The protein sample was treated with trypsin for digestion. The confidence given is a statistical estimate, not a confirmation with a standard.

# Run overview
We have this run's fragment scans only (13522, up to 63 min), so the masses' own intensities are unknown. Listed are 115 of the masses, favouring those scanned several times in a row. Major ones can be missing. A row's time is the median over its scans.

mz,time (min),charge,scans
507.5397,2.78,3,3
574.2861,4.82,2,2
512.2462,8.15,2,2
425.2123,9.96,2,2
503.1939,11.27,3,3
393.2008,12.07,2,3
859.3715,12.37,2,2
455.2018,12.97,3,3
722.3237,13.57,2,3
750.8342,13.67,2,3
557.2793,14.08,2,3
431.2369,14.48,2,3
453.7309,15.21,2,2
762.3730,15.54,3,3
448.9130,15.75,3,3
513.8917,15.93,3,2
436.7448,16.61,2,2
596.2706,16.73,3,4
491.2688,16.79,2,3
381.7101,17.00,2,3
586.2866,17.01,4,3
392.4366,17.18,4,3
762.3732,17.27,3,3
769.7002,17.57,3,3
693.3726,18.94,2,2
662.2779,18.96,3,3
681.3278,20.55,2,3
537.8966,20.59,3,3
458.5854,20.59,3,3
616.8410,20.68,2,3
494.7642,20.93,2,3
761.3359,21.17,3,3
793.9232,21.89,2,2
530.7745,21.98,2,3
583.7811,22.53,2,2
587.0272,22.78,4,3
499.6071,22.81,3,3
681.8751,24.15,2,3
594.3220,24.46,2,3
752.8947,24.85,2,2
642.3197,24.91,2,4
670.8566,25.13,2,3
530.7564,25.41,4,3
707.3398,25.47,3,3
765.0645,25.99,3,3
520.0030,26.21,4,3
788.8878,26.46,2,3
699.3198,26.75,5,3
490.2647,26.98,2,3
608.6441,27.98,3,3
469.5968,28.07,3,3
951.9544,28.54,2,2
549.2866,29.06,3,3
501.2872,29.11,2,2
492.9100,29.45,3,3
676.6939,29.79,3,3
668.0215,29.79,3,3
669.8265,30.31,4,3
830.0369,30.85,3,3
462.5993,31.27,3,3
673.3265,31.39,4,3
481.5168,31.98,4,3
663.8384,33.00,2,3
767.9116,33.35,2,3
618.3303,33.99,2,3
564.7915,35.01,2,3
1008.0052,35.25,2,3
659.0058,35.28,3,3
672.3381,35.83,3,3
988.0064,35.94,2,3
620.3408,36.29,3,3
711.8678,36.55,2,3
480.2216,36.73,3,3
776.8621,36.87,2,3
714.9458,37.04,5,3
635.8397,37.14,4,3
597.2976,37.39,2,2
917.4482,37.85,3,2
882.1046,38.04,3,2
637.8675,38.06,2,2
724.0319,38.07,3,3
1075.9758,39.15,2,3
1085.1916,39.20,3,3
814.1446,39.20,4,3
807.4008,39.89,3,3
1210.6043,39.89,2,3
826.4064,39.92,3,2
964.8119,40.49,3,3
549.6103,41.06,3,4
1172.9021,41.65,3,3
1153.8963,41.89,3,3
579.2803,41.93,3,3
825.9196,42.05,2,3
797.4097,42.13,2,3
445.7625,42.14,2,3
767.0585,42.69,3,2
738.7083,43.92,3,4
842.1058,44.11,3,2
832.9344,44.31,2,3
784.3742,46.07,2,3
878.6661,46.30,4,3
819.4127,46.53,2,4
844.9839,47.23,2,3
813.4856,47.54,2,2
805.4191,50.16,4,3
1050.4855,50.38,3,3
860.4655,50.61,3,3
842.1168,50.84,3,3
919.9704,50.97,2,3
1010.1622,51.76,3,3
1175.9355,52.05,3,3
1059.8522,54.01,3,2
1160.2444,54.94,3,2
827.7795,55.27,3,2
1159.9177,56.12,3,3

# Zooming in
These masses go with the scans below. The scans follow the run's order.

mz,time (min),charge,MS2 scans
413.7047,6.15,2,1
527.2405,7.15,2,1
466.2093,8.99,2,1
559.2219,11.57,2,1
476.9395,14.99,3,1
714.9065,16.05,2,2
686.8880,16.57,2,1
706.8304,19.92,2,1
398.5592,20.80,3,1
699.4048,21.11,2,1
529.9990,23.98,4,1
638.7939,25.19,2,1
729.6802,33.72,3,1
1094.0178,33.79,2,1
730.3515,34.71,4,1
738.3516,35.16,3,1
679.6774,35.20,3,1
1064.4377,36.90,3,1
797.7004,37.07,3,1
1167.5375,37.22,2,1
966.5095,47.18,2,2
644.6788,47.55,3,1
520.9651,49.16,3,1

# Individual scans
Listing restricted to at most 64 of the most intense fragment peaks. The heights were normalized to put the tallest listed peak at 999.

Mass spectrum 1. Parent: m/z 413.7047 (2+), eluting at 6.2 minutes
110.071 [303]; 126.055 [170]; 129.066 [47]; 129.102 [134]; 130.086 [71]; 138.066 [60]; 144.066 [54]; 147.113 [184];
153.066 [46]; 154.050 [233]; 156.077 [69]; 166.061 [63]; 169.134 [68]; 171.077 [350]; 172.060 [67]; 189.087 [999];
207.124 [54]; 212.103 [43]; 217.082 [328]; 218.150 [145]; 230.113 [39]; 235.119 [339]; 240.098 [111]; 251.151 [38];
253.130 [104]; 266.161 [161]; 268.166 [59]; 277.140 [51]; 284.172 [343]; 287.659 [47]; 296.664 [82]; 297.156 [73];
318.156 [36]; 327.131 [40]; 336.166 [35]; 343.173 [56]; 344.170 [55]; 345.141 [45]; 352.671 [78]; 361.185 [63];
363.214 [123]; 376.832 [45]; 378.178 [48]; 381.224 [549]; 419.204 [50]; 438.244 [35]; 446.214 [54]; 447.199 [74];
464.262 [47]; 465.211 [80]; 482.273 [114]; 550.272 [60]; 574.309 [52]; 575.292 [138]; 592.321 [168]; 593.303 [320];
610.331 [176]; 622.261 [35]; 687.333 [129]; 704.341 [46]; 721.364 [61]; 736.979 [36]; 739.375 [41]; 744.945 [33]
What it could be:
1) SEQTPHK (prob. 0.99)
Identified fragments:
- H immonium, 110.071
- y1-H2O, 129.102
- y1-NH3, 130.086
- y1, 147.113
- a2, 189.087
- internal-PH-CO, 207.124
- internal-QT-H2O, 212.103
- b2, 217.082
- internal-QT, 230.113
- internal-PH, 235.119
- y2-H2O, 266.161
- y2, 284.172
- y5-H2O++, 296.664
- y5-NH3++, 297.156
- internal-TPH-H2O, 318.156
- b3-H2O, 327.131
- internal-TPH, 336.166
- b3, 345.141
- y6-H2O++, 361.185
- y3-H2O, 363.214
- y3, 381.224
- y4-H2O, 464.262
- y4, 482.273
- y5-H2O, 592.321
- y5-NH3, 593.303
- y5, 610.331
- y6-H2O, 721.364
- y6, 739.375

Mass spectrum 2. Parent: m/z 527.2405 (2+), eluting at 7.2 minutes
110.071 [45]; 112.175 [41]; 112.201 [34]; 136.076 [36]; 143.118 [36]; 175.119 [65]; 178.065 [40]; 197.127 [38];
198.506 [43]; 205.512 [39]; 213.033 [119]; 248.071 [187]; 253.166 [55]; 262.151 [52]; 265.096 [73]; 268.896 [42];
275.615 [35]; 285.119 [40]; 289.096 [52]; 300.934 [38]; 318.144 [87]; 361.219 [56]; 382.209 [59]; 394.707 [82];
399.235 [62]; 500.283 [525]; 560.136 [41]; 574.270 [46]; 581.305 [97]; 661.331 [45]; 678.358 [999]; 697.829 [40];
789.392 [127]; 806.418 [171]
What it could be:
1) SC[Carbamidomethyl]QPGYVSR (prob. 0.99)
Identified fragments:
- Y immonium, 136.076
- y1, 175.119
- b2, 248.071
- y2, 262.151
- internal-C[Carbamidomethyl]Q, 289.096
- internal-PGY, 318.144
- y3, 361.219
- y7-H2O++, 394.707
- y5, 581.305
- y6-NH3, 661.331
- y6, 678.358
- y7-NH3, 789.392
- y7, 806.418

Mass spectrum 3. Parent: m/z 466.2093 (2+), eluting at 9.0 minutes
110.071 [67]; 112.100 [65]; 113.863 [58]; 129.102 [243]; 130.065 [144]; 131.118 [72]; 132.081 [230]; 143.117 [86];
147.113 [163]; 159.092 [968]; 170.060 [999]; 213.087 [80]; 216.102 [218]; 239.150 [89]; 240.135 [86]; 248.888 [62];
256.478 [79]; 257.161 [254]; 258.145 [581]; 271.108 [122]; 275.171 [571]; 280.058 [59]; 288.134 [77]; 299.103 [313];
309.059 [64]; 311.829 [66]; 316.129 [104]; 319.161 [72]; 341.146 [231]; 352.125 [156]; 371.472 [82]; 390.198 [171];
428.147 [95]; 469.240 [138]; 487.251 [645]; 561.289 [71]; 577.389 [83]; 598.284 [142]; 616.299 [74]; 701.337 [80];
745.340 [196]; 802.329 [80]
What it could be:
1) WEEPN[Deamidated]QK (prob. 0.99)
Identified fragments:
- y1-H2O, 129.102
- y1, 147.113
- W immonium, 159.092
- internal-PN[Deamidated], 213.087
- y2-H2O, 257.161
- y2-NH3, 258.145
- y2, 275.171
- a2, 288.134
- b2, 316.129
- internal-PN[Deamidated]Q, 341.146
- y3, 390.198
- y4-H2O, 469.240
- y4, 487.251
- y5-H2O, 598.284
- y5, 616.299
- y6, 745.340

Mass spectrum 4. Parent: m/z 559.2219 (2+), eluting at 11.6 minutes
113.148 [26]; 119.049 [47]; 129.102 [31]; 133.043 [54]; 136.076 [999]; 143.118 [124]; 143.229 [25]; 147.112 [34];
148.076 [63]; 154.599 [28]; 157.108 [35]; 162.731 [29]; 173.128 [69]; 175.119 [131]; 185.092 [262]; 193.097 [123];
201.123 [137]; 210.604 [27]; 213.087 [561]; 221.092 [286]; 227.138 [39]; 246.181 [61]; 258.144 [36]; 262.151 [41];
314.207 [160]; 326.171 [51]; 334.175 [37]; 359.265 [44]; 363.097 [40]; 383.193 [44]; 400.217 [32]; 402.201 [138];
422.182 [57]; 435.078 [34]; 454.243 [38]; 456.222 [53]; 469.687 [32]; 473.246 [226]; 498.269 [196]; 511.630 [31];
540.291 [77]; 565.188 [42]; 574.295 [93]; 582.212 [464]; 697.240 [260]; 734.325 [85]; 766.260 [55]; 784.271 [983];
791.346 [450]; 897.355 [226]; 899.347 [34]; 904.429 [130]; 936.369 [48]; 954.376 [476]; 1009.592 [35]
What it could be:
1) YGLSDC[Carbamidomethyl]C[Carbamidomethyl]SR (prob. 0.99)
Identified fragments:
- C(cam) immonium, 133.043
- Y immonium, 136.076
- y1-H2O, 157.108
- internal-LS-CO, 173.128
- y1, 175.119
- a2, 193.097
- internal-LS, 201.123
- b2, 221.092
- internal-GLS, 258.144
- y2, 262.151
- b3, 334.175
- internal-SDC[Carbamidomethyl], 363.097
- y3, 422.182
- y4-NH3, 565.188
- y4, 582.212
- y5, 697.240
- y6-H2O, 766.260
- y6, 784.271
- y7, 897.355
- y8-H2O, 936.369
- y8, 954.376

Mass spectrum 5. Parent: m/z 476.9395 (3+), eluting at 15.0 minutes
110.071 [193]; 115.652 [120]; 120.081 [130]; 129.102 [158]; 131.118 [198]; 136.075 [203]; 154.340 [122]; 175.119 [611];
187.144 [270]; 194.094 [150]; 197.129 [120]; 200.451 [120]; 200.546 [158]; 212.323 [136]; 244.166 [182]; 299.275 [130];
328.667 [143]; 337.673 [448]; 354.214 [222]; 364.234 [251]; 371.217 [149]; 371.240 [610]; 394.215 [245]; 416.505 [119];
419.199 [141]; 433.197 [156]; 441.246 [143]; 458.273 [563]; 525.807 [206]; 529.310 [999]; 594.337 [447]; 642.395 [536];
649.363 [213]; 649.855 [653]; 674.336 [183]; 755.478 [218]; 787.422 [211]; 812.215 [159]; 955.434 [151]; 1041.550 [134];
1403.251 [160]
What it could be:
1) IQHH[Carbamidomethyl]TLLASPVR (prob. 0.70)
2) IQH[Carbamidomethyl]HTLLASPVR (prob. 0.05)
Positional isomers that this scan does not fully resolve.
Identified fragments, assuming the first:
- H immonium, 110.071
- y1, 175.119
- internal-PV, 197.129
- b5-H2O++, 328.667
- b5++, 337.673
- y3-NH3, 354.214
- y3, 371.240
- b6++, 394.215
- internal-HH[Carbamidomethyl]T, 433.197
- y4-NH3, 441.246
- y4, 458.273
- y9++, 525.807
- y5, 529.310
- y10++, 594.337
- y6, 642.395
- y11-H2O++, 649.363
- y11-NH3++, 649.855
- b5, 674.336
- y7, 755.478
- b6, 787.422
- b9-NH3, 1041.550

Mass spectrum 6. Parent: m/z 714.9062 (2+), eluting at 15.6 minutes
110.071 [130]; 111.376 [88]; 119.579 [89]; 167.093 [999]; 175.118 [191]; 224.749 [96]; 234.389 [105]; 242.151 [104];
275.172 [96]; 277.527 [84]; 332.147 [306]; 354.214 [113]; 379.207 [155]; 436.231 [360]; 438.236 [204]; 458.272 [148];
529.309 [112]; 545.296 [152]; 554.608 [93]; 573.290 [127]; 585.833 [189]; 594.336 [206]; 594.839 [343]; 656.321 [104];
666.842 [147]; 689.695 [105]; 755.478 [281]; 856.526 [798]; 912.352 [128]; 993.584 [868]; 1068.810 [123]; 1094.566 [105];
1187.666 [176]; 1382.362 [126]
What it could be:
1) IQH[Carbamidomethyl]HTLLASPVR (prob. 0.90)
Identified fragments:
- H immonium, 110.071
- y1, 175.118
- b2, 242.151
- internal-H[Carbamidomethyl]H, 332.147
- y3-NH3, 354.214
- b3, 436.231
- y4, 458.272
- y5, 529.309
- a4, 545.296
- b4, 573.290
- y10++, 594.336
- b5-H2O, 656.321
- y7, 755.478
- y8, 856.526
- y9, 993.584
- y10, 1187.666

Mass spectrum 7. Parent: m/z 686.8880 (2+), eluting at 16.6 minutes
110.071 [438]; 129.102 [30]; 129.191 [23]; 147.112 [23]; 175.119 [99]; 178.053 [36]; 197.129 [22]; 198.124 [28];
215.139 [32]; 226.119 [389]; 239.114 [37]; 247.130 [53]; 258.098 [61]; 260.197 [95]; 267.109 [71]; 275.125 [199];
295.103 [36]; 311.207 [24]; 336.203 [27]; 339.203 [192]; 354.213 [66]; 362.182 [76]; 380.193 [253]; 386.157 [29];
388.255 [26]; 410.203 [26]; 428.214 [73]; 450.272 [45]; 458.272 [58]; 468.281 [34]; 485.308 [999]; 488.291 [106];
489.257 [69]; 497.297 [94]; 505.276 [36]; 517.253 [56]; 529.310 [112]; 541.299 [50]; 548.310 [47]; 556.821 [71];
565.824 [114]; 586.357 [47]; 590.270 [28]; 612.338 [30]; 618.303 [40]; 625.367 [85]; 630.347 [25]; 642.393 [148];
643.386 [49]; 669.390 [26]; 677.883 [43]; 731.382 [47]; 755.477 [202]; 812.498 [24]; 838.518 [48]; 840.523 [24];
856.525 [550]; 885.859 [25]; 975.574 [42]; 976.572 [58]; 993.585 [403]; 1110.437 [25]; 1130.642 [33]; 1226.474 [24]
Relative to scan 6, the neutral mass is about 56.04 Da lighter. The peaks in common include scan 6's y1, y4, y5, y7, y8 and y9. Moved by the same mass: that scan's b3 to 380.193, b4 to 517.253.
What it could be:
1) IQ[Deamidated]HHTLLASPVR (prob. 0.99)
Identified fragments:
- H immonium, 110.071
- y1, 175.119
- internal-PV, 197.129
- a2, 215.139
- internal-HT, 239.114
- internal-HH-CO, 247.130
- internal-Q[Deamidated]H, 267.109
- internal-HH, 275.125
- y3-NH3, 354.213
- b3-H2O, 362.182
- b3, 380.193
- y4, 458.272
- y9-H2O++, 488.291
- a4, 489.257
- y9++, 497.297
- b4, 517.253
- y5, 529.310
- b10-H2O++, 541.299
- y10-H2O++, 556.821
- y10++, 565.824
- b5, 618.303
- y6-NH3, 625.367
- y11++, 630.347
- y6, 642.393
- parent-H2O++, 677.883
- b6, 731.382
- y7, 755.477
- y8-H2O, 838.518
- y8, 856.525
- y9-H2O, 975.574
- y9, 993.585
- y10, 1130.642

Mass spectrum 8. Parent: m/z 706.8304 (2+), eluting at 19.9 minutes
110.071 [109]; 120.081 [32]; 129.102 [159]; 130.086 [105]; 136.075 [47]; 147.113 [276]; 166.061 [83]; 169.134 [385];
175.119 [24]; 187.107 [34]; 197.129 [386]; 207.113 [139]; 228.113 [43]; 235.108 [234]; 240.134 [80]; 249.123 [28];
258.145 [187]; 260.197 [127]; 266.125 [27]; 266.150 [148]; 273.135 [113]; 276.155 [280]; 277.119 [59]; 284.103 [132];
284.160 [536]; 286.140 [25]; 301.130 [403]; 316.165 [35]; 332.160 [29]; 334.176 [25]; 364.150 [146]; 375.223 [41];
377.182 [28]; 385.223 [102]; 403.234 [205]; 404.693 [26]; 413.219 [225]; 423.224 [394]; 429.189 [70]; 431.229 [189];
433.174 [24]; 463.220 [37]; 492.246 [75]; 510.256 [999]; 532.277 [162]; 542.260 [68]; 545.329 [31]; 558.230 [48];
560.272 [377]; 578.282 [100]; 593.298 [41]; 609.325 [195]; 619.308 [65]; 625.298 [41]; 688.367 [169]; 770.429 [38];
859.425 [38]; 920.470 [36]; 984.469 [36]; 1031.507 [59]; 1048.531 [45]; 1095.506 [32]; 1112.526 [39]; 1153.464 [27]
What it could be:
1) YHQEYM[Oxidation]GLDLK (prob. 0.99)
Identified fragments:
- H immonium, 110.071
- y1-H2O, 129.102
- y1-NH3, 130.086
- Y immonium, 136.075
- y1, 147.113
- y2, 260.197
- a2, 273.135
- b2, 301.130
- y3, 375.223
- b3, 429.189
- y5, 545.329
- b4, 558.230
- y10-CH4SO++, 593.298
- y10++, 625.298
- y8-CH4SO, 920.470
- y8, 984.469
- y9-CH4SO, 1048.531
- y9-NH3, 1095.506
- y9, 1112.526
- b9, 1153.464

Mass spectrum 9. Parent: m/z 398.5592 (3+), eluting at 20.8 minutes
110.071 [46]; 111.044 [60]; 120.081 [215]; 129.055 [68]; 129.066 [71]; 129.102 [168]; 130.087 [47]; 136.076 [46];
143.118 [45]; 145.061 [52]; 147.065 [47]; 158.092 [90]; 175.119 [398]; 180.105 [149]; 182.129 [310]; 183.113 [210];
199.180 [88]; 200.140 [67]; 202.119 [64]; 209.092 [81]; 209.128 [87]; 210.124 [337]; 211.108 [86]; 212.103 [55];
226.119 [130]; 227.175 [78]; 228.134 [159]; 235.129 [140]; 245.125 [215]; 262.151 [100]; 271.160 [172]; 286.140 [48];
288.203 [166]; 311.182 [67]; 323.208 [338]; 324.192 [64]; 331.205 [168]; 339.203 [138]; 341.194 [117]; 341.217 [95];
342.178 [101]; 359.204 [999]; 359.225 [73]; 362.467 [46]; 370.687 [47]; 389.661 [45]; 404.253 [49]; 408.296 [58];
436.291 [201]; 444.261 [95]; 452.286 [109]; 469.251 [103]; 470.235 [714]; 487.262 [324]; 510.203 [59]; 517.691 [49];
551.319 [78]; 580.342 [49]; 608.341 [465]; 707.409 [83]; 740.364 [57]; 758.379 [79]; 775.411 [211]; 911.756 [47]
What it could be:
1) [Gln->pyro-Glu]-QVLLNGVQPSR (prob. 0.99)
Identified fragments:
- y1-NH3, 158.092
- y1, 175.119
- y3++, 180.105
- a2, 183.113
- internal-LL-CO, 199.180
- internal-LN-CO, 200.140
- b2, 211.108
- internal-QP, 226.119
- internal-LL, 227.175
- internal-LN, 228.134
- y4-H2O++, 235.129
- y2-NH3, 245.125
- y2, 262.151
- b3, 324.192
- y3-H2O, 341.194
- internal-LLN, 341.217
- y3-NH3, 342.178
- y3, 359.204
- y7-NH3++, 370.687
- y4-H2O, 469.251
- y4-NH3, 470.235
- y4, 487.262
- b5, 551.319
- a6, 580.342
- b6, 608.341
- b7, 707.409
- y7-NH3, 740.364

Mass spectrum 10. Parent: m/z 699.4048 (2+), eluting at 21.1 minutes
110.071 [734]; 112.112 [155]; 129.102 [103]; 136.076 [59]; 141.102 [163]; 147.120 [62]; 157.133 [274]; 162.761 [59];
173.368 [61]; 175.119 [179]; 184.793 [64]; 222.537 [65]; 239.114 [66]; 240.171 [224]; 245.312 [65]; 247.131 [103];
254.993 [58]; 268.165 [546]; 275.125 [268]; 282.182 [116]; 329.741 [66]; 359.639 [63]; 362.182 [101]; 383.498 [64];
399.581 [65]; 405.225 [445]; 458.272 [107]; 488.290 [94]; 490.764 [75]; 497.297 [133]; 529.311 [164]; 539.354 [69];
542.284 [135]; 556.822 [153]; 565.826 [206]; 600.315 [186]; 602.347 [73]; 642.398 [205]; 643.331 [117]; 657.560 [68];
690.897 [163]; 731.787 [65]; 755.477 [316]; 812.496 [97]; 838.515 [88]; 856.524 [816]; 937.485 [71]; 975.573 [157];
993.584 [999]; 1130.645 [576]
Against scan 6, the neutral mass is about 31.00 Da lighter. The peaks in common include scan 6's y1, y4, y5, y7, y8 and y9. Shifted by that mass: scan 6's b3 to 405.225, b4 to 542.284.
What it could be:
1) [Delta:H(2)C(2)]-IQHHTLLASPVR (prob. 0.90)
Identified fragments:
- H immonium, 110.071
- a1, 112.112
- y1, 175.119
- internal-HT, 239.114
- a2, 240.171
- internal-HH-CO, 247.131
- b2, 268.165
- internal-HH, 275.125
- b3, 405.225
- y4, 458.272
- y9-H2O++, 488.290
- y9++, 497.297
- y5, 529.311
- b4, 542.284
- y10-H2O++, 556.822
- y10++, 565.826
- y6, 642.398
- b5, 643.331
- parent-NH3++, 690.897
- y7, 755.477
- y8-H2O, 838.515
- y8, 856.524
- y9-H2O, 975.573
- y9, 993.584
- y10, 1130.645

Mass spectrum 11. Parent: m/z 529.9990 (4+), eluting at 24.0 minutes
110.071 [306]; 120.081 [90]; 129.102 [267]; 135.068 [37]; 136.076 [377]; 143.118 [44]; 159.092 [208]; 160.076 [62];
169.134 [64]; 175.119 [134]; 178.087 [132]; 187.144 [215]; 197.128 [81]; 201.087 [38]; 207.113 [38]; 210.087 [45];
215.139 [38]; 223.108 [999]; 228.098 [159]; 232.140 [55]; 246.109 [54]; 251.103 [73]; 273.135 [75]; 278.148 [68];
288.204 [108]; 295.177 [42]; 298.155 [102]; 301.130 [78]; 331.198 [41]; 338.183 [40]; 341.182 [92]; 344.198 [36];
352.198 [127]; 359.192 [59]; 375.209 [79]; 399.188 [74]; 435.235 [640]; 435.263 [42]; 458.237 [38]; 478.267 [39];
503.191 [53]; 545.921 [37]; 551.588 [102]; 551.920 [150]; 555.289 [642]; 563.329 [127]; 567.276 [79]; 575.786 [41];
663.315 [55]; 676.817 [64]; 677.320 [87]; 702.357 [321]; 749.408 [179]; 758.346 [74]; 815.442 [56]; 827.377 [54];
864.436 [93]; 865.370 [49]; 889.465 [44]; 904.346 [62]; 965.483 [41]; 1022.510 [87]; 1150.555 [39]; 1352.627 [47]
What it could be:
1) SYTIHYSDQGTDWKPYR (prob. 0.99)
Identified fragments:
- H immonium, 110.071
- Y immonium, 136.076
- W immonium, 159.092
- y1, 175.119
- internal-TI-CO, 187.144
- internal-TI-H2O, 197.128
- internal-TI, 215.139
- a2, 223.108
- b2, 251.103
- internal-HY-CO, 273.135
- internal-HY, 301.130
- y2, 338.183
- internal-TIH, 352.198
- y5++, 375.209
- y3, 435.235
- internal-HYSD, 503.191
- y13+++, 551.588
- y13+++ 13C, 551.920
- y4, 563.329
- y9-NH3++, 567.276
- y9++, 575.786
- y11++, 676.817
- y16+++, 677.320
- y5, 749.408
- y12++, 758.346
- y6, 864.436
- y7, 965.483
- y8, 1022.510
- y9, 1150.555
- y11, 1352.627

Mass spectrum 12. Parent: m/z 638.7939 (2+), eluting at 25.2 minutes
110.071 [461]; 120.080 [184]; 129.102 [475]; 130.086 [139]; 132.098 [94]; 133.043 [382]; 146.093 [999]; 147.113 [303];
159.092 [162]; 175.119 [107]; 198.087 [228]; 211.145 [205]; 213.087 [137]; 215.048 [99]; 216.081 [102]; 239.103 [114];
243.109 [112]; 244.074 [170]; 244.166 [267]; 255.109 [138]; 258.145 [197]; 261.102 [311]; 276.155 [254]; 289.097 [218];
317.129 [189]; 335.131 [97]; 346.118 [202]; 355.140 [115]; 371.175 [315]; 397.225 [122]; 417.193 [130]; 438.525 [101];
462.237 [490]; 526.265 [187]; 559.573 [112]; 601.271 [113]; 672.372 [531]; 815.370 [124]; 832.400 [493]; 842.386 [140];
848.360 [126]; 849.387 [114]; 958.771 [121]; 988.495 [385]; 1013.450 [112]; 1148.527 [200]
What it could be:
1) [Carbamidomethyl]-AC[Carbamidomethyl]GVC[Carbamidomethyl]PLWEK (prob. 0.85)
Identified fragments:
- y1-H2O, 129.102
- y1-NH3, 130.086
- C(cam) immonium, 133.043
- y1, 147.113
- W immonium, 159.092
- y2-H2O, 258.145
- a2, 261.102
- y2, 276.155
- b2, 289.097
- internal-C[Carbamidomethyl]GV, 317.129
- b3, 346.118
- internal-C[Carbamidomethyl]PL, 371.175
- internal-PLW, 397.225
- y3, 462.237
- internal-PLWE, 526.265
- y5, 672.372
- y6, 832.400
- y8, 988.495
- y9, 1148.527

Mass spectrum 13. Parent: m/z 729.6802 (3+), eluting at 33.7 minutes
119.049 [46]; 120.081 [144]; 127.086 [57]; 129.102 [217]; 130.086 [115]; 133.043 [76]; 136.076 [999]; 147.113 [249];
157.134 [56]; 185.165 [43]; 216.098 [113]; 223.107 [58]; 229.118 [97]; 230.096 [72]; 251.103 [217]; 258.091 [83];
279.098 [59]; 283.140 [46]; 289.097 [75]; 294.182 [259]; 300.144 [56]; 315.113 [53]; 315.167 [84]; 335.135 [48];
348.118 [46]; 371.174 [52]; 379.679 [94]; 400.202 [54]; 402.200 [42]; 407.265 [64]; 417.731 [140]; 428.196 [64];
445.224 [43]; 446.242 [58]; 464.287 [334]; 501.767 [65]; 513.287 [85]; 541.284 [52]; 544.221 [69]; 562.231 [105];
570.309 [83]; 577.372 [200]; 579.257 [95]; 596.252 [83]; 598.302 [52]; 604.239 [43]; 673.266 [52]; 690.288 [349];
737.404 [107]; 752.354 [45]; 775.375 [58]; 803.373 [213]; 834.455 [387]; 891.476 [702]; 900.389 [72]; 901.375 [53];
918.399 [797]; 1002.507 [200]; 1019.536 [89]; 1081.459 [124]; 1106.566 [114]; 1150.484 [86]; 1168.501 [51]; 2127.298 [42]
What it could be:
1) KADSC[Carbamidomethyl]QLDYSQGPC[Carbamidomethyl]LGLFK (prob. 0.99)
Identified fragments:
- F immonium, 120.081
- y1-H2O, 129.102
- y1-NH3, 130.086
- C(cam) immonium, 133.043
- Y immonium, 136.076
- y1, 147.113
- internal-SQ, 216.098
- internal-YS-CO, 223.107
- internal-LD, 229.118
- internal-PC[Carbamidomethyl]-CO, 230.096
- internal-YS, 251.103
- internal-PC[Carbamidomethyl], 258.091
- internal-DY, 279.098
- internal-QGP, 283.140
- internal-C[Carbamidomethyl]Q, 289.097
- y2, 294.182
- internal-GPC[Carbamidomethyl], 315.113
- b3, 315.167
- internal-PC[Carbamidomethyl]L, 371.174
- b4, 402.200
- y3, 407.265
- y7++, 417.731
- internal-GPC[Carbamidomethyl]L, 428.196
- y8++, 446.242
- y4, 464.287
- internal-PC[Carbamidomethyl]LGL, 541.284
- b5-H2O, 544.221
- b5, 562.231
- y5, 577.372
- b6-NH3, 673.266
- b6, 690.288
- y6, 737.404
- a7, 775.375
- b7, 803.373
- y7, 834.455
- y8, 891.476
- b8-H2O, 900.389
- b8-NH3, 901.375
- b8, 918.399
- y9-NH3, 1002.507
- y9, 1019.536
- b9, 1081.459
- y10, 1106.566
- b10-H2O, 1150.484
- b10, 1168.501

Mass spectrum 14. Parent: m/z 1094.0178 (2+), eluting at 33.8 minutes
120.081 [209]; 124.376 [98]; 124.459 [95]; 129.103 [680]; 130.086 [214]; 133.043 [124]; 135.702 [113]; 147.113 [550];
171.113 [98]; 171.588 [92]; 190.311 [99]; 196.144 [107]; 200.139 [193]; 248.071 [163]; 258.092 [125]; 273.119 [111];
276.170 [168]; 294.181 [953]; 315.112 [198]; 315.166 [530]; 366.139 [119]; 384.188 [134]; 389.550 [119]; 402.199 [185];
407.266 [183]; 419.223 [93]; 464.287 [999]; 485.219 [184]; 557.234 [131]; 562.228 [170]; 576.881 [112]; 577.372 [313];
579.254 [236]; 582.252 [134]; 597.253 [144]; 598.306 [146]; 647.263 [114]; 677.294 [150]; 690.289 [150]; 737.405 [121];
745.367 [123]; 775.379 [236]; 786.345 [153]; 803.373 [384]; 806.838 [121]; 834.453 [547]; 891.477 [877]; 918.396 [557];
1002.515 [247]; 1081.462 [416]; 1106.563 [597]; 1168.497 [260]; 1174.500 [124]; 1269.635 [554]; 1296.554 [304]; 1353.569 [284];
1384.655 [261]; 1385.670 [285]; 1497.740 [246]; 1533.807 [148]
Same neutral mass as scan 13, in a different charge state and at about the same time. The peaks in common include scan 13's y2, y3, y4, y5, y6, y7, y8 and y10.
What it could be:
1) KADSC[Carbamidomethyl]QLDYSQGPC[Carbamidomethyl]LGLFK (prob. 0.99)
Identified fragments:
- F immonium, 120.081
- y1-H2O, 129.103
- y1-NH3, 130.086
- C(cam) immonium, 133.043
- y1, 147.113
- internal-LG, 171.113
- b2, 200.139
- internal-SC[Carbamidomethyl], 248.071
- internal-PC[Carbamidomethyl], 258.092
- internal-SQG, 273.119
- y2-H2O, 276.170
- y2, 294.181
- internal-GPC[Carbamidomethyl], 315.112
- b3, 315.166
- b4-H2O, 384.188
- b4, 402.199
- y3, 407.266
- y4, 464.287
- b5, 562.228
- y5, 577.372
- b12++, 677.294
- b6, 690.289
- y6, 737.405
- a7, 775.379
- b7-NH3, 786.345
- b7, 803.373
- y7, 834.453
- y8, 891.477
- b8, 918.396
- y9-NH3, 1002.515
- b9, 1081.462
- y10, 1106.563
- b10, 1168.497
- y11, 1269.635
- b11, 1296.554
- b12, 1353.569
- y12, 1384.655
- y12 13C, 1385.670
- y13, 1497.740

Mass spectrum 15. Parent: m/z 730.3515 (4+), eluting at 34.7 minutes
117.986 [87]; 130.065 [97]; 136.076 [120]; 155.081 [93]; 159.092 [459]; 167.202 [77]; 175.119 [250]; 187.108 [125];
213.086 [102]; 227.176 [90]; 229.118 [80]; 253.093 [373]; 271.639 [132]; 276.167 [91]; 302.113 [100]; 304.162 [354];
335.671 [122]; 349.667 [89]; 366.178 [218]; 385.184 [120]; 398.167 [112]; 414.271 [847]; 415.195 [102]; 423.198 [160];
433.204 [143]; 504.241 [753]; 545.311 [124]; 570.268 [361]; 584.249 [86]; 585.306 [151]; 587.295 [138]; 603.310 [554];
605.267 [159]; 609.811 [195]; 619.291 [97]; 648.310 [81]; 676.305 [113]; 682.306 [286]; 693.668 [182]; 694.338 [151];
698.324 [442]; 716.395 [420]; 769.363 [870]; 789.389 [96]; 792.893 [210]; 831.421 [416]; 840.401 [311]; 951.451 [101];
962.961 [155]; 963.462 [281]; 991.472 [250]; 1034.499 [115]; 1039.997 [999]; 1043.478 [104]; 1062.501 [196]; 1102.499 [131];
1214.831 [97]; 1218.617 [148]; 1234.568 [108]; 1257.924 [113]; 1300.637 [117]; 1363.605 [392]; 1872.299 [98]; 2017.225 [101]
What it could be:
1) DHLGFQAAPGPQDREPGGAWDLVAEER (prob. 0.99)
Identified fragments:
- internal-PG, 155.081
- W immonium, 159.092
- y1, 175.119
- internal-DL, 229.118
- b2, 253.093
- internal-WD, 302.113
- y2, 304.162
- b6++, 349.667
- b3, 366.178
- b7++, 385.184
- internal-GPQD, 398.167
- y3-H2O, 415.195
- b4, 423.198
- y3, 433.204
- y4, 504.241
- b5, 570.268
- internal-PGGAWD, 584.249
- y5, 603.310
- y19+++, 693.668
- b6, 698.324
- y6, 716.395
- b7, 769.363
- y14++, 792.893
- y7, 831.421
- b8, 840.401
- b19++, 951.451
- y17++, 962.961
- y17++ 13C, 963.462
- y18++, 991.472
- y19++, 1039.997

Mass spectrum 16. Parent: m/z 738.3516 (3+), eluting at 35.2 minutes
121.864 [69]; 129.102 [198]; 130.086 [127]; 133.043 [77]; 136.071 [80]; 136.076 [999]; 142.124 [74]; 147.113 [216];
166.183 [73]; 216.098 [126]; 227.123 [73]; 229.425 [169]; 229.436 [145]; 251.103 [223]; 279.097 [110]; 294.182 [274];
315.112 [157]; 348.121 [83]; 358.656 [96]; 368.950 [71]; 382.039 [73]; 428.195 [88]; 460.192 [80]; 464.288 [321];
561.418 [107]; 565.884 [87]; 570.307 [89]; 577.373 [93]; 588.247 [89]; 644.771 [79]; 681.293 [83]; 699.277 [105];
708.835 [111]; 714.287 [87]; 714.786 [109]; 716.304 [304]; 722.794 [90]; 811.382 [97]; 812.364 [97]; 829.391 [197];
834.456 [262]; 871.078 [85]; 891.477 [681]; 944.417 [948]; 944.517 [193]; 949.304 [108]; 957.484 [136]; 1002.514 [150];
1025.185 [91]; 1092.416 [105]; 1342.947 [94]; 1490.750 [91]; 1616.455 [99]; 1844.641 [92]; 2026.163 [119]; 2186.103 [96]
Relative to scan 14, this peptide measures about 26.01 Da heavier. Recurring here: that scan's y1, y2, y4, y5, y7 and y8. Moved by the same mass: that scan's b5 to 588.247, b6 to 716.304, b7 to 829.391, b8 to 944.417.
What it could be:
1) [Delta:H(2)C(2)]-KADSC[Carbamidomethyl]QLDYSQGPC[Carbamidomethyl]LGLFK (prob. 0.75)
Identified fragments:
- y1-H2O, 129.102
- y1-NH3, 130.086
- C(cam) immonium, 133.043
- Y immonium, 136.076
- y1, 147.113
- internal-SQ, 216.098
- internal-YS, 251.103
- internal-DY, 279.097
- y2, 294.182
- internal-GPC[Carbamidomethyl], 315.112
- b6++, 358.656
- internal-GPC[Carbamidomethyl]L, 428.195
- y4, 464.288
- y5, 577.373
- b5, 588.247
- b12-H2O++, 681.293
- b6-NH3, 699.277
- b6, 716.304
- b7-H2O, 811.382
- b7-NH3, 812.364
- b7, 829.391
- y7, 834.456
- y8, 891.477
- b8, 944.417
- y9-NH3, 1002.514

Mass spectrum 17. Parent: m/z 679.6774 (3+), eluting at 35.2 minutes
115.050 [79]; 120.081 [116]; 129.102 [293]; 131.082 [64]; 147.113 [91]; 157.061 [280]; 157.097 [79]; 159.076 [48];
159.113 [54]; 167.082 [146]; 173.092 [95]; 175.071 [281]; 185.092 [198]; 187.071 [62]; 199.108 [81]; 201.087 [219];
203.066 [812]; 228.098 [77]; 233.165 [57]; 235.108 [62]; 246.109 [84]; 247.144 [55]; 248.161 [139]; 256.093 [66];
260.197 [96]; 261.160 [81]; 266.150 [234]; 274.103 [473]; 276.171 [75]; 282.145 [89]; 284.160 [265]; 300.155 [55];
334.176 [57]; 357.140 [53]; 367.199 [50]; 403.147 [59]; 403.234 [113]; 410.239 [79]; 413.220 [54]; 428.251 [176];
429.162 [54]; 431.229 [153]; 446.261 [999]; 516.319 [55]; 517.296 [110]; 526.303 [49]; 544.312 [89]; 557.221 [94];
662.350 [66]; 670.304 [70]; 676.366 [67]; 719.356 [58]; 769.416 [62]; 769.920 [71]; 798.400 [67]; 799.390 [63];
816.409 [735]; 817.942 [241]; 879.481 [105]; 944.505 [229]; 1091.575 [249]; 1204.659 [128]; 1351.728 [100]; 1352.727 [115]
What it could be:
1) SDAEPSVFLFKPSDEQLK (prob. 0.99)
Identified fragments:
- F immonium, 120.081
- y1-H2O, 129.102
- y1, 147.113
- internal-PS-CO, 157.097
- internal-DA-CO, 159.076
- internal-PS-H2O, 167.082
- internal-AE-CO, 173.092
- a2, 175.071
- internal-PS, 185.092
- internal-DA, 187.071
- internal-AE, 201.087
- b2, 203.066
- internal-FL-CO, 233.165
- a3, 246.109
- internal-VF, 247.144
- b3-H2O, 256.093
- y2, 260.197
- internal-FL, 261.160
- internal-PSV-H2O, 266.150
- b3, 274.103
- internal-FK, 276.171
- internal-PSV, 284.160
- internal-SVF, 334.176
- b4, 403.147
- internal-PSDE, 429.162
- internal-PSVF, 431.229
- y4, 517.296
- internal-PSVFL, 544.312
- internal-PSDEQ, 557.221
- internal-PSDEQL, 670.304
- y11++, 676.366
- y6, 719.356
- y13++, 769.416
- y13++ 13C, 769.920
- y7-H2O, 798.400
- y7-NH3, 799.390
- y7, 816.409
- y14++, 817.942
- y8, 944.505
- y9, 1091.575
- y10, 1204.659
- y11, 1351.728
- y11 13C, 1352.727

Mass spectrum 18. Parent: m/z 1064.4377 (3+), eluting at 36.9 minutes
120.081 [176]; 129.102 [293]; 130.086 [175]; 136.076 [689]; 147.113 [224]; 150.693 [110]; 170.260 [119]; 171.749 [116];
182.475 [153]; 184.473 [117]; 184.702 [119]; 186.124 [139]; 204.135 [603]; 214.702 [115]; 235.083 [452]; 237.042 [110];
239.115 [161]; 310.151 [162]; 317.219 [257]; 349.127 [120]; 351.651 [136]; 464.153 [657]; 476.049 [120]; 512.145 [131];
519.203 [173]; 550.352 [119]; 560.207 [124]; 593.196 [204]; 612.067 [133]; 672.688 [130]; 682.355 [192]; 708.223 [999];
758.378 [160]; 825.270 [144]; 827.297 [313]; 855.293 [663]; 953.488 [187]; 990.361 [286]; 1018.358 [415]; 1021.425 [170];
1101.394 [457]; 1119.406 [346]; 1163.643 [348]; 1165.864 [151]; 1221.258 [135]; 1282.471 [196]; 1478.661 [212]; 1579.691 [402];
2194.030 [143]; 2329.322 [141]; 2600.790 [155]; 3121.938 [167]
What it could be:
1) HN[Ammonia-loss]GGDEDFYTYGSSVTYSC[Carbamidomethyl]DRDFSMLGK (prob. 0.75)
Identified fragments:
- F immonium, 120.081
- y1-H2O, 129.102
- y1-NH3, 130.086
- Y immonium, 136.076
- y1, 147.113
- y2-H2O, 186.124
- y2, 204.135
- b2, 235.083
- y3, 317.219
- b4, 349.127
- b5, 464.153
- internal-SC[Carbamidomethyl]DR, 519.203
- b10++, 560.207
- b6, 593.196
- y6, 682.355
- b7, 708.223
- a8, 827.297
- b8, 855.293
- y8, 953.488
- a9, 990.361
- b9, 1018.358
- b10-H2O, 1101.394
- b10, 1119.406
- b11, 1282.471
- y13, 1579.691

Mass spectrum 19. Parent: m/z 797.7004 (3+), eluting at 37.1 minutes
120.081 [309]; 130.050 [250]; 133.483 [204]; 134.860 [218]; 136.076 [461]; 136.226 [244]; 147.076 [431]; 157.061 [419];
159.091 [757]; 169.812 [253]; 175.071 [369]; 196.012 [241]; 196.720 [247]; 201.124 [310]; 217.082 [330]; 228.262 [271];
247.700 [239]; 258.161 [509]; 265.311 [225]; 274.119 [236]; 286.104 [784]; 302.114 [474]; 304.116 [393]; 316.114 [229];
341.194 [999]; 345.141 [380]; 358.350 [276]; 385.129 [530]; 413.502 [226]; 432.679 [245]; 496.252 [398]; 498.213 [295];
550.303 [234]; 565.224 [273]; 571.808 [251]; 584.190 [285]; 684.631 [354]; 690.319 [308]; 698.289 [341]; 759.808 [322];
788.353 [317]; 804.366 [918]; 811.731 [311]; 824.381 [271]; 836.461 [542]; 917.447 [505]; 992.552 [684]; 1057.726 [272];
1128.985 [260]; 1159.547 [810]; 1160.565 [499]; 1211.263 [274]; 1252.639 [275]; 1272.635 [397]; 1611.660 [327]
What it could be:
1) SSEADWVTDQLNQINYADH[Carbamidomethyl]K (prob. 0.35)
Identified fragments:
- Y immonium, 136.076
- a2, 147.076
- b2-H2O, 157.061
- W immonium, 159.091
- b2, 175.071
- b3-H2O, 286.104
- b3, 304.116
- internal-EAD, 316.114
- y2, 341.194
- internal-TDQ, 345.141
- y5, 690.319
- y6, 804.366
- y7, 917.447
- y9, 1159.547
- y10, 1272.635

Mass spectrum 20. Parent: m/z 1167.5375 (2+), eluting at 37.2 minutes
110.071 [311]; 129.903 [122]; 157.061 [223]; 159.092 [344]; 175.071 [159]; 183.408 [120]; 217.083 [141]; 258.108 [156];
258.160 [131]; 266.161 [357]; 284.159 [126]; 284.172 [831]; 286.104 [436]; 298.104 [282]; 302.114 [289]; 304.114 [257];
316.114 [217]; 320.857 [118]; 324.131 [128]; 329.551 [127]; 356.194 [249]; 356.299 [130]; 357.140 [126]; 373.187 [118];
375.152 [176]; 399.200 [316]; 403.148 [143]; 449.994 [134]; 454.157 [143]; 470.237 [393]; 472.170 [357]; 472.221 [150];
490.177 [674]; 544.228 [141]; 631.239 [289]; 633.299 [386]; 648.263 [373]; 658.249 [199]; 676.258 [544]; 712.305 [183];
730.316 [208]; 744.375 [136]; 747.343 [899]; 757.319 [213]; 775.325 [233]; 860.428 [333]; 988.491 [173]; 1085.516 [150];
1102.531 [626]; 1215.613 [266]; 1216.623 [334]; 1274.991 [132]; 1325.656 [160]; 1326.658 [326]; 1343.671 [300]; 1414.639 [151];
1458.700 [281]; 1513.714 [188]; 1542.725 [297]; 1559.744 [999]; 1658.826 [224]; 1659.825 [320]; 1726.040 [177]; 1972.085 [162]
What it could be:
1) SSEADWVTDQLNQINYADHK (prob. 0.99)
Identified fragments:
- H immonium, 110.071
- b2-H2O, 157.061
- W immonium, 159.092
- b2, 175.071
- internal-SE, 217.083
- y2-H2O, 266.161
- y2, 284.172
- b3-H2O, 286.104
- internal-EAD-H2O, 298.104
- internal-DW, 302.114
- b3, 304.114
- internal-EAD, 316.114
- internal-ADH, 324.131
- internal-QLN, 356.194
- b4-H2O, 357.140
- b4, 375.152
- y3, 399.200
- internal-SEAD, 403.148
- y4, 470.237
- b5-H2O, 472.170
- internal-ADWV, 472.221
- b5, 490.177
- y5, 633.299
- a6, 648.263
- b6-H2O, 658.249
- b6, 676.258
- y6-NH3, 730.316
- y6, 747.343
- b7-H2O, 757.319
- b7, 775.325
- y7, 860.428
- y8, 988.491
- y9, 1102.531
- y10, 1215.613
- y10 13C, 1216.623
- y11-H2O, 1325.656
- y11, 1343.671
- y12, 1458.700
- y13-NH3, 1542.725
- y13, 1559.744
- y14, 1658.826
- y14 13C, 1659.825

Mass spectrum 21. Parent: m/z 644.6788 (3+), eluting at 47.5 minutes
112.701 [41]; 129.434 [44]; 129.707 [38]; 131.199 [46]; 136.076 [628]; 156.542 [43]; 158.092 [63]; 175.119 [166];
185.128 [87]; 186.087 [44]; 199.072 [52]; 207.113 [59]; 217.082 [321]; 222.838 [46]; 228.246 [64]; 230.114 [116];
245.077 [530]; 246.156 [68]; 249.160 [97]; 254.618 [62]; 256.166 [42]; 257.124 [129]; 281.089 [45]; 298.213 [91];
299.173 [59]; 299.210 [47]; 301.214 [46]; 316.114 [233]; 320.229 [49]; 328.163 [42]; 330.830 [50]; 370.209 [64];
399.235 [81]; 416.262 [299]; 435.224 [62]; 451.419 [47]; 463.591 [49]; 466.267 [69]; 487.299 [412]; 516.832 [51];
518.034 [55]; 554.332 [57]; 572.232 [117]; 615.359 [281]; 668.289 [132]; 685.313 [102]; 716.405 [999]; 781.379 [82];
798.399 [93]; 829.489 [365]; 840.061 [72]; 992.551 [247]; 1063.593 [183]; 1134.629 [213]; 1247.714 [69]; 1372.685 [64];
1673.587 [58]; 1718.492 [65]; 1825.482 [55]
What it could be:
1) DEAANALLAAYITQAGLAR (prob. 0.99)
Identified fragments:
- Y immonium, 136.076
- y1-NH3, 158.092
- y1, 175.119
- internal-AL, 185.128
- internal-AN, 186.087
- a2, 217.082
- internal-TQ, 230.114
- b2, 245.077
- y2, 246.156
- internal-LAA, 256.166
- internal-AAN, 257.124
- internal-ALL, 298.213
- internal-NAL, 299.173
- b3, 316.114
- internal-AANA, 328.163
- internal-ANAL, 370.209
- y4-NH3, 399.235
- y4, 416.262
- y5, 487.299
- b6, 572.232
- y6, 615.359
- b7-NH3, 668.289
- b7, 685.313
- y7, 716.405
- b8-NH3, 781.379
- b8, 798.399
- y8, 829.489
- y9, 992.551
- y10, 1063.593
- y11, 1134.629
- y12, 1247.714

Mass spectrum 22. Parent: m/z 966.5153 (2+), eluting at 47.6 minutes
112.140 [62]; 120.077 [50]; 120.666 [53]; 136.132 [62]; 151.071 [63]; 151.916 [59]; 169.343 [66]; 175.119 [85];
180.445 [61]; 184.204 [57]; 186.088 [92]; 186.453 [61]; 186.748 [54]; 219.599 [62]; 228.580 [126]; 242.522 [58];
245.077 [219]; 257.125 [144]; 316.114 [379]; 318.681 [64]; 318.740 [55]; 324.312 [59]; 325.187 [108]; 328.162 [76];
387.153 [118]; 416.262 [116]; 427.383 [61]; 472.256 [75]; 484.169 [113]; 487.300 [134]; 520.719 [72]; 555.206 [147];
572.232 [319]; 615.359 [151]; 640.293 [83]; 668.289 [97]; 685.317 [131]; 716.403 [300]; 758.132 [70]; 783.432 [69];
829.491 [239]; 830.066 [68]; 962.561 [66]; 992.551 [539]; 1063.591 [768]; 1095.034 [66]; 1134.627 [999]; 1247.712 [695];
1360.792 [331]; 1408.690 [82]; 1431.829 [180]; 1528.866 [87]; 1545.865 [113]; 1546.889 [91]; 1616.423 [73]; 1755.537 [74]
The same neutral mass as scan 21, in a different charge state and at about the same time. Shared peaks include scan 21's y5, y6, y7, y8, y9, y10, y11 and y12.
What it could be:
1) DEAANALLAAYITQAGLAR (prob. 0.99)
Identified fragments:
- y1, 175.119
- internal-AN, 186.088
- b2, 245.077
- internal-AAN, 257.125
- b3, 316.114
- internal-AANA, 328.162
- b4, 387.153
- y4, 416.262
- b5-NH3, 484.169
- y5, 487.300
- b6-NH3, 555.206
- b6, 572.232
- y6, 615.359
- b7-NH3, 668.289
- b7, 685.317
- y7, 716.403
- y8, 829.491
- y9, 992.551
- y10, 1063.591
- y11, 1134.627
- y12, 1247.712
- y13, 1360.792
- y14, 1431.829
- y15, 1545.865

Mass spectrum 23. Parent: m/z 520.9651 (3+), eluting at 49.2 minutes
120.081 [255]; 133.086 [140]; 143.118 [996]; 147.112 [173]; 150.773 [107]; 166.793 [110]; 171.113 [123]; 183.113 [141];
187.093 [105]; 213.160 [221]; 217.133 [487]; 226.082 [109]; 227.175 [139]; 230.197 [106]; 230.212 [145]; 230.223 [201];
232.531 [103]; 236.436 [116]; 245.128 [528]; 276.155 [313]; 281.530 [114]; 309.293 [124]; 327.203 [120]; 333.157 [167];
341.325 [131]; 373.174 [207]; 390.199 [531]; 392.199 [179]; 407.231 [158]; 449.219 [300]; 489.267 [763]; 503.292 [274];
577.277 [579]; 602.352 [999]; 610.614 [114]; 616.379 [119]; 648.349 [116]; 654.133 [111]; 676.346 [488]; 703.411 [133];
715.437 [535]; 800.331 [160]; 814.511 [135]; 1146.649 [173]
What it could be:
1) GLPFFGQVLLVNEK (prob. 0.99)
Identified fragments:
- F immonium, 120.081
- a2, 143.118
- y1, 147.112
- b2, 171.113
- internal-VL, 213.160
- internal-PF-CO, 217.133
- internal-LL, 227.175
- internal-PF, 245.128
- y2, 276.155
- internal-LVN, 327.203
- internal-FGQ, 333.157
- y3-NH3, 373.174
- y3, 390.199
- internal-PFF, 392.199
- internal-PFFG, 449.219
- y4, 489.267
- internal-PFFGQ, 577.277
- y5, 602.352
- internal-PFFGQV, 676.346
- y6, 715.437
- y7, 814.511
- y10, 1146.649

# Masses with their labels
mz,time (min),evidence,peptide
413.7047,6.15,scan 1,SEQTPHK
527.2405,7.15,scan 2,SC[Carbamidomethyl]QPGYVSR
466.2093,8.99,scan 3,WEEPN[Deamidated]QK
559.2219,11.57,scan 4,YGLSDC[Carbamidomethyl]C[Carbamidomethyl]SR
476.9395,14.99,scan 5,IQHH[Carbamidomethyl]TLLASPVR (uncertain)
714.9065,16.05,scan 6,IQH[Carbamidomethyl]HTLLASPVR
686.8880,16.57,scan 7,IQ[Deamidated]HHTLLASPVR
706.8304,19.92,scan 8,YHQEYM[Oxidation]GLDLK
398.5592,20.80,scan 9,[Gln->pyro-Glu]-QVLLNGVQPSR
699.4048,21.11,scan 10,[Delta:H(2)C(2)]-IQHHTLLASPVR
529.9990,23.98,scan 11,SYTIHYSDQGTDWKPYR
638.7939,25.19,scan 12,[Carbamidomethyl]-AC[Carbamidomethyl]GVC[Carbamidomethyl]PLWEK
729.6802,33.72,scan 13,KADSC[Carbamidomethyl]QLDYSQGPC[Carbamidomethyl]LGLFK
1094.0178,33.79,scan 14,KADSC[Carbamidomethyl]QLDYSQGPC[Carbamidomethyl]LGLFK
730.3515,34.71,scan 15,DHLGFQAAPGPQDREPGGAWDLVAEER
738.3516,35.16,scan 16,[Delta:H(2)C(2)]-KADSC[Carbamidomethyl]QLDYSQGPC[Carbamidomethyl]LGLFK (uncertain)
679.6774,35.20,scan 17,SDAEPSVFLFKPSDEQLK
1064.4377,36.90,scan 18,HN[Ammonia-loss]GGDEDFYTYGSSVTYSC[Carbamidomethyl]DRDFSMLGK (uncertain)
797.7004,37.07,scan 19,SSEADWVTDQLNQINYADH[Carbamidomethyl]K (only a guess)
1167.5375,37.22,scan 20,SSEADWVTDQLNQINYADHK
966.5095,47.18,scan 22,DEAANALLAAYITQAGLAR
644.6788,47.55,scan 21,DEAANALLAAYITQAGLAR
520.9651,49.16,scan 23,GLPFFGQVLLVNEK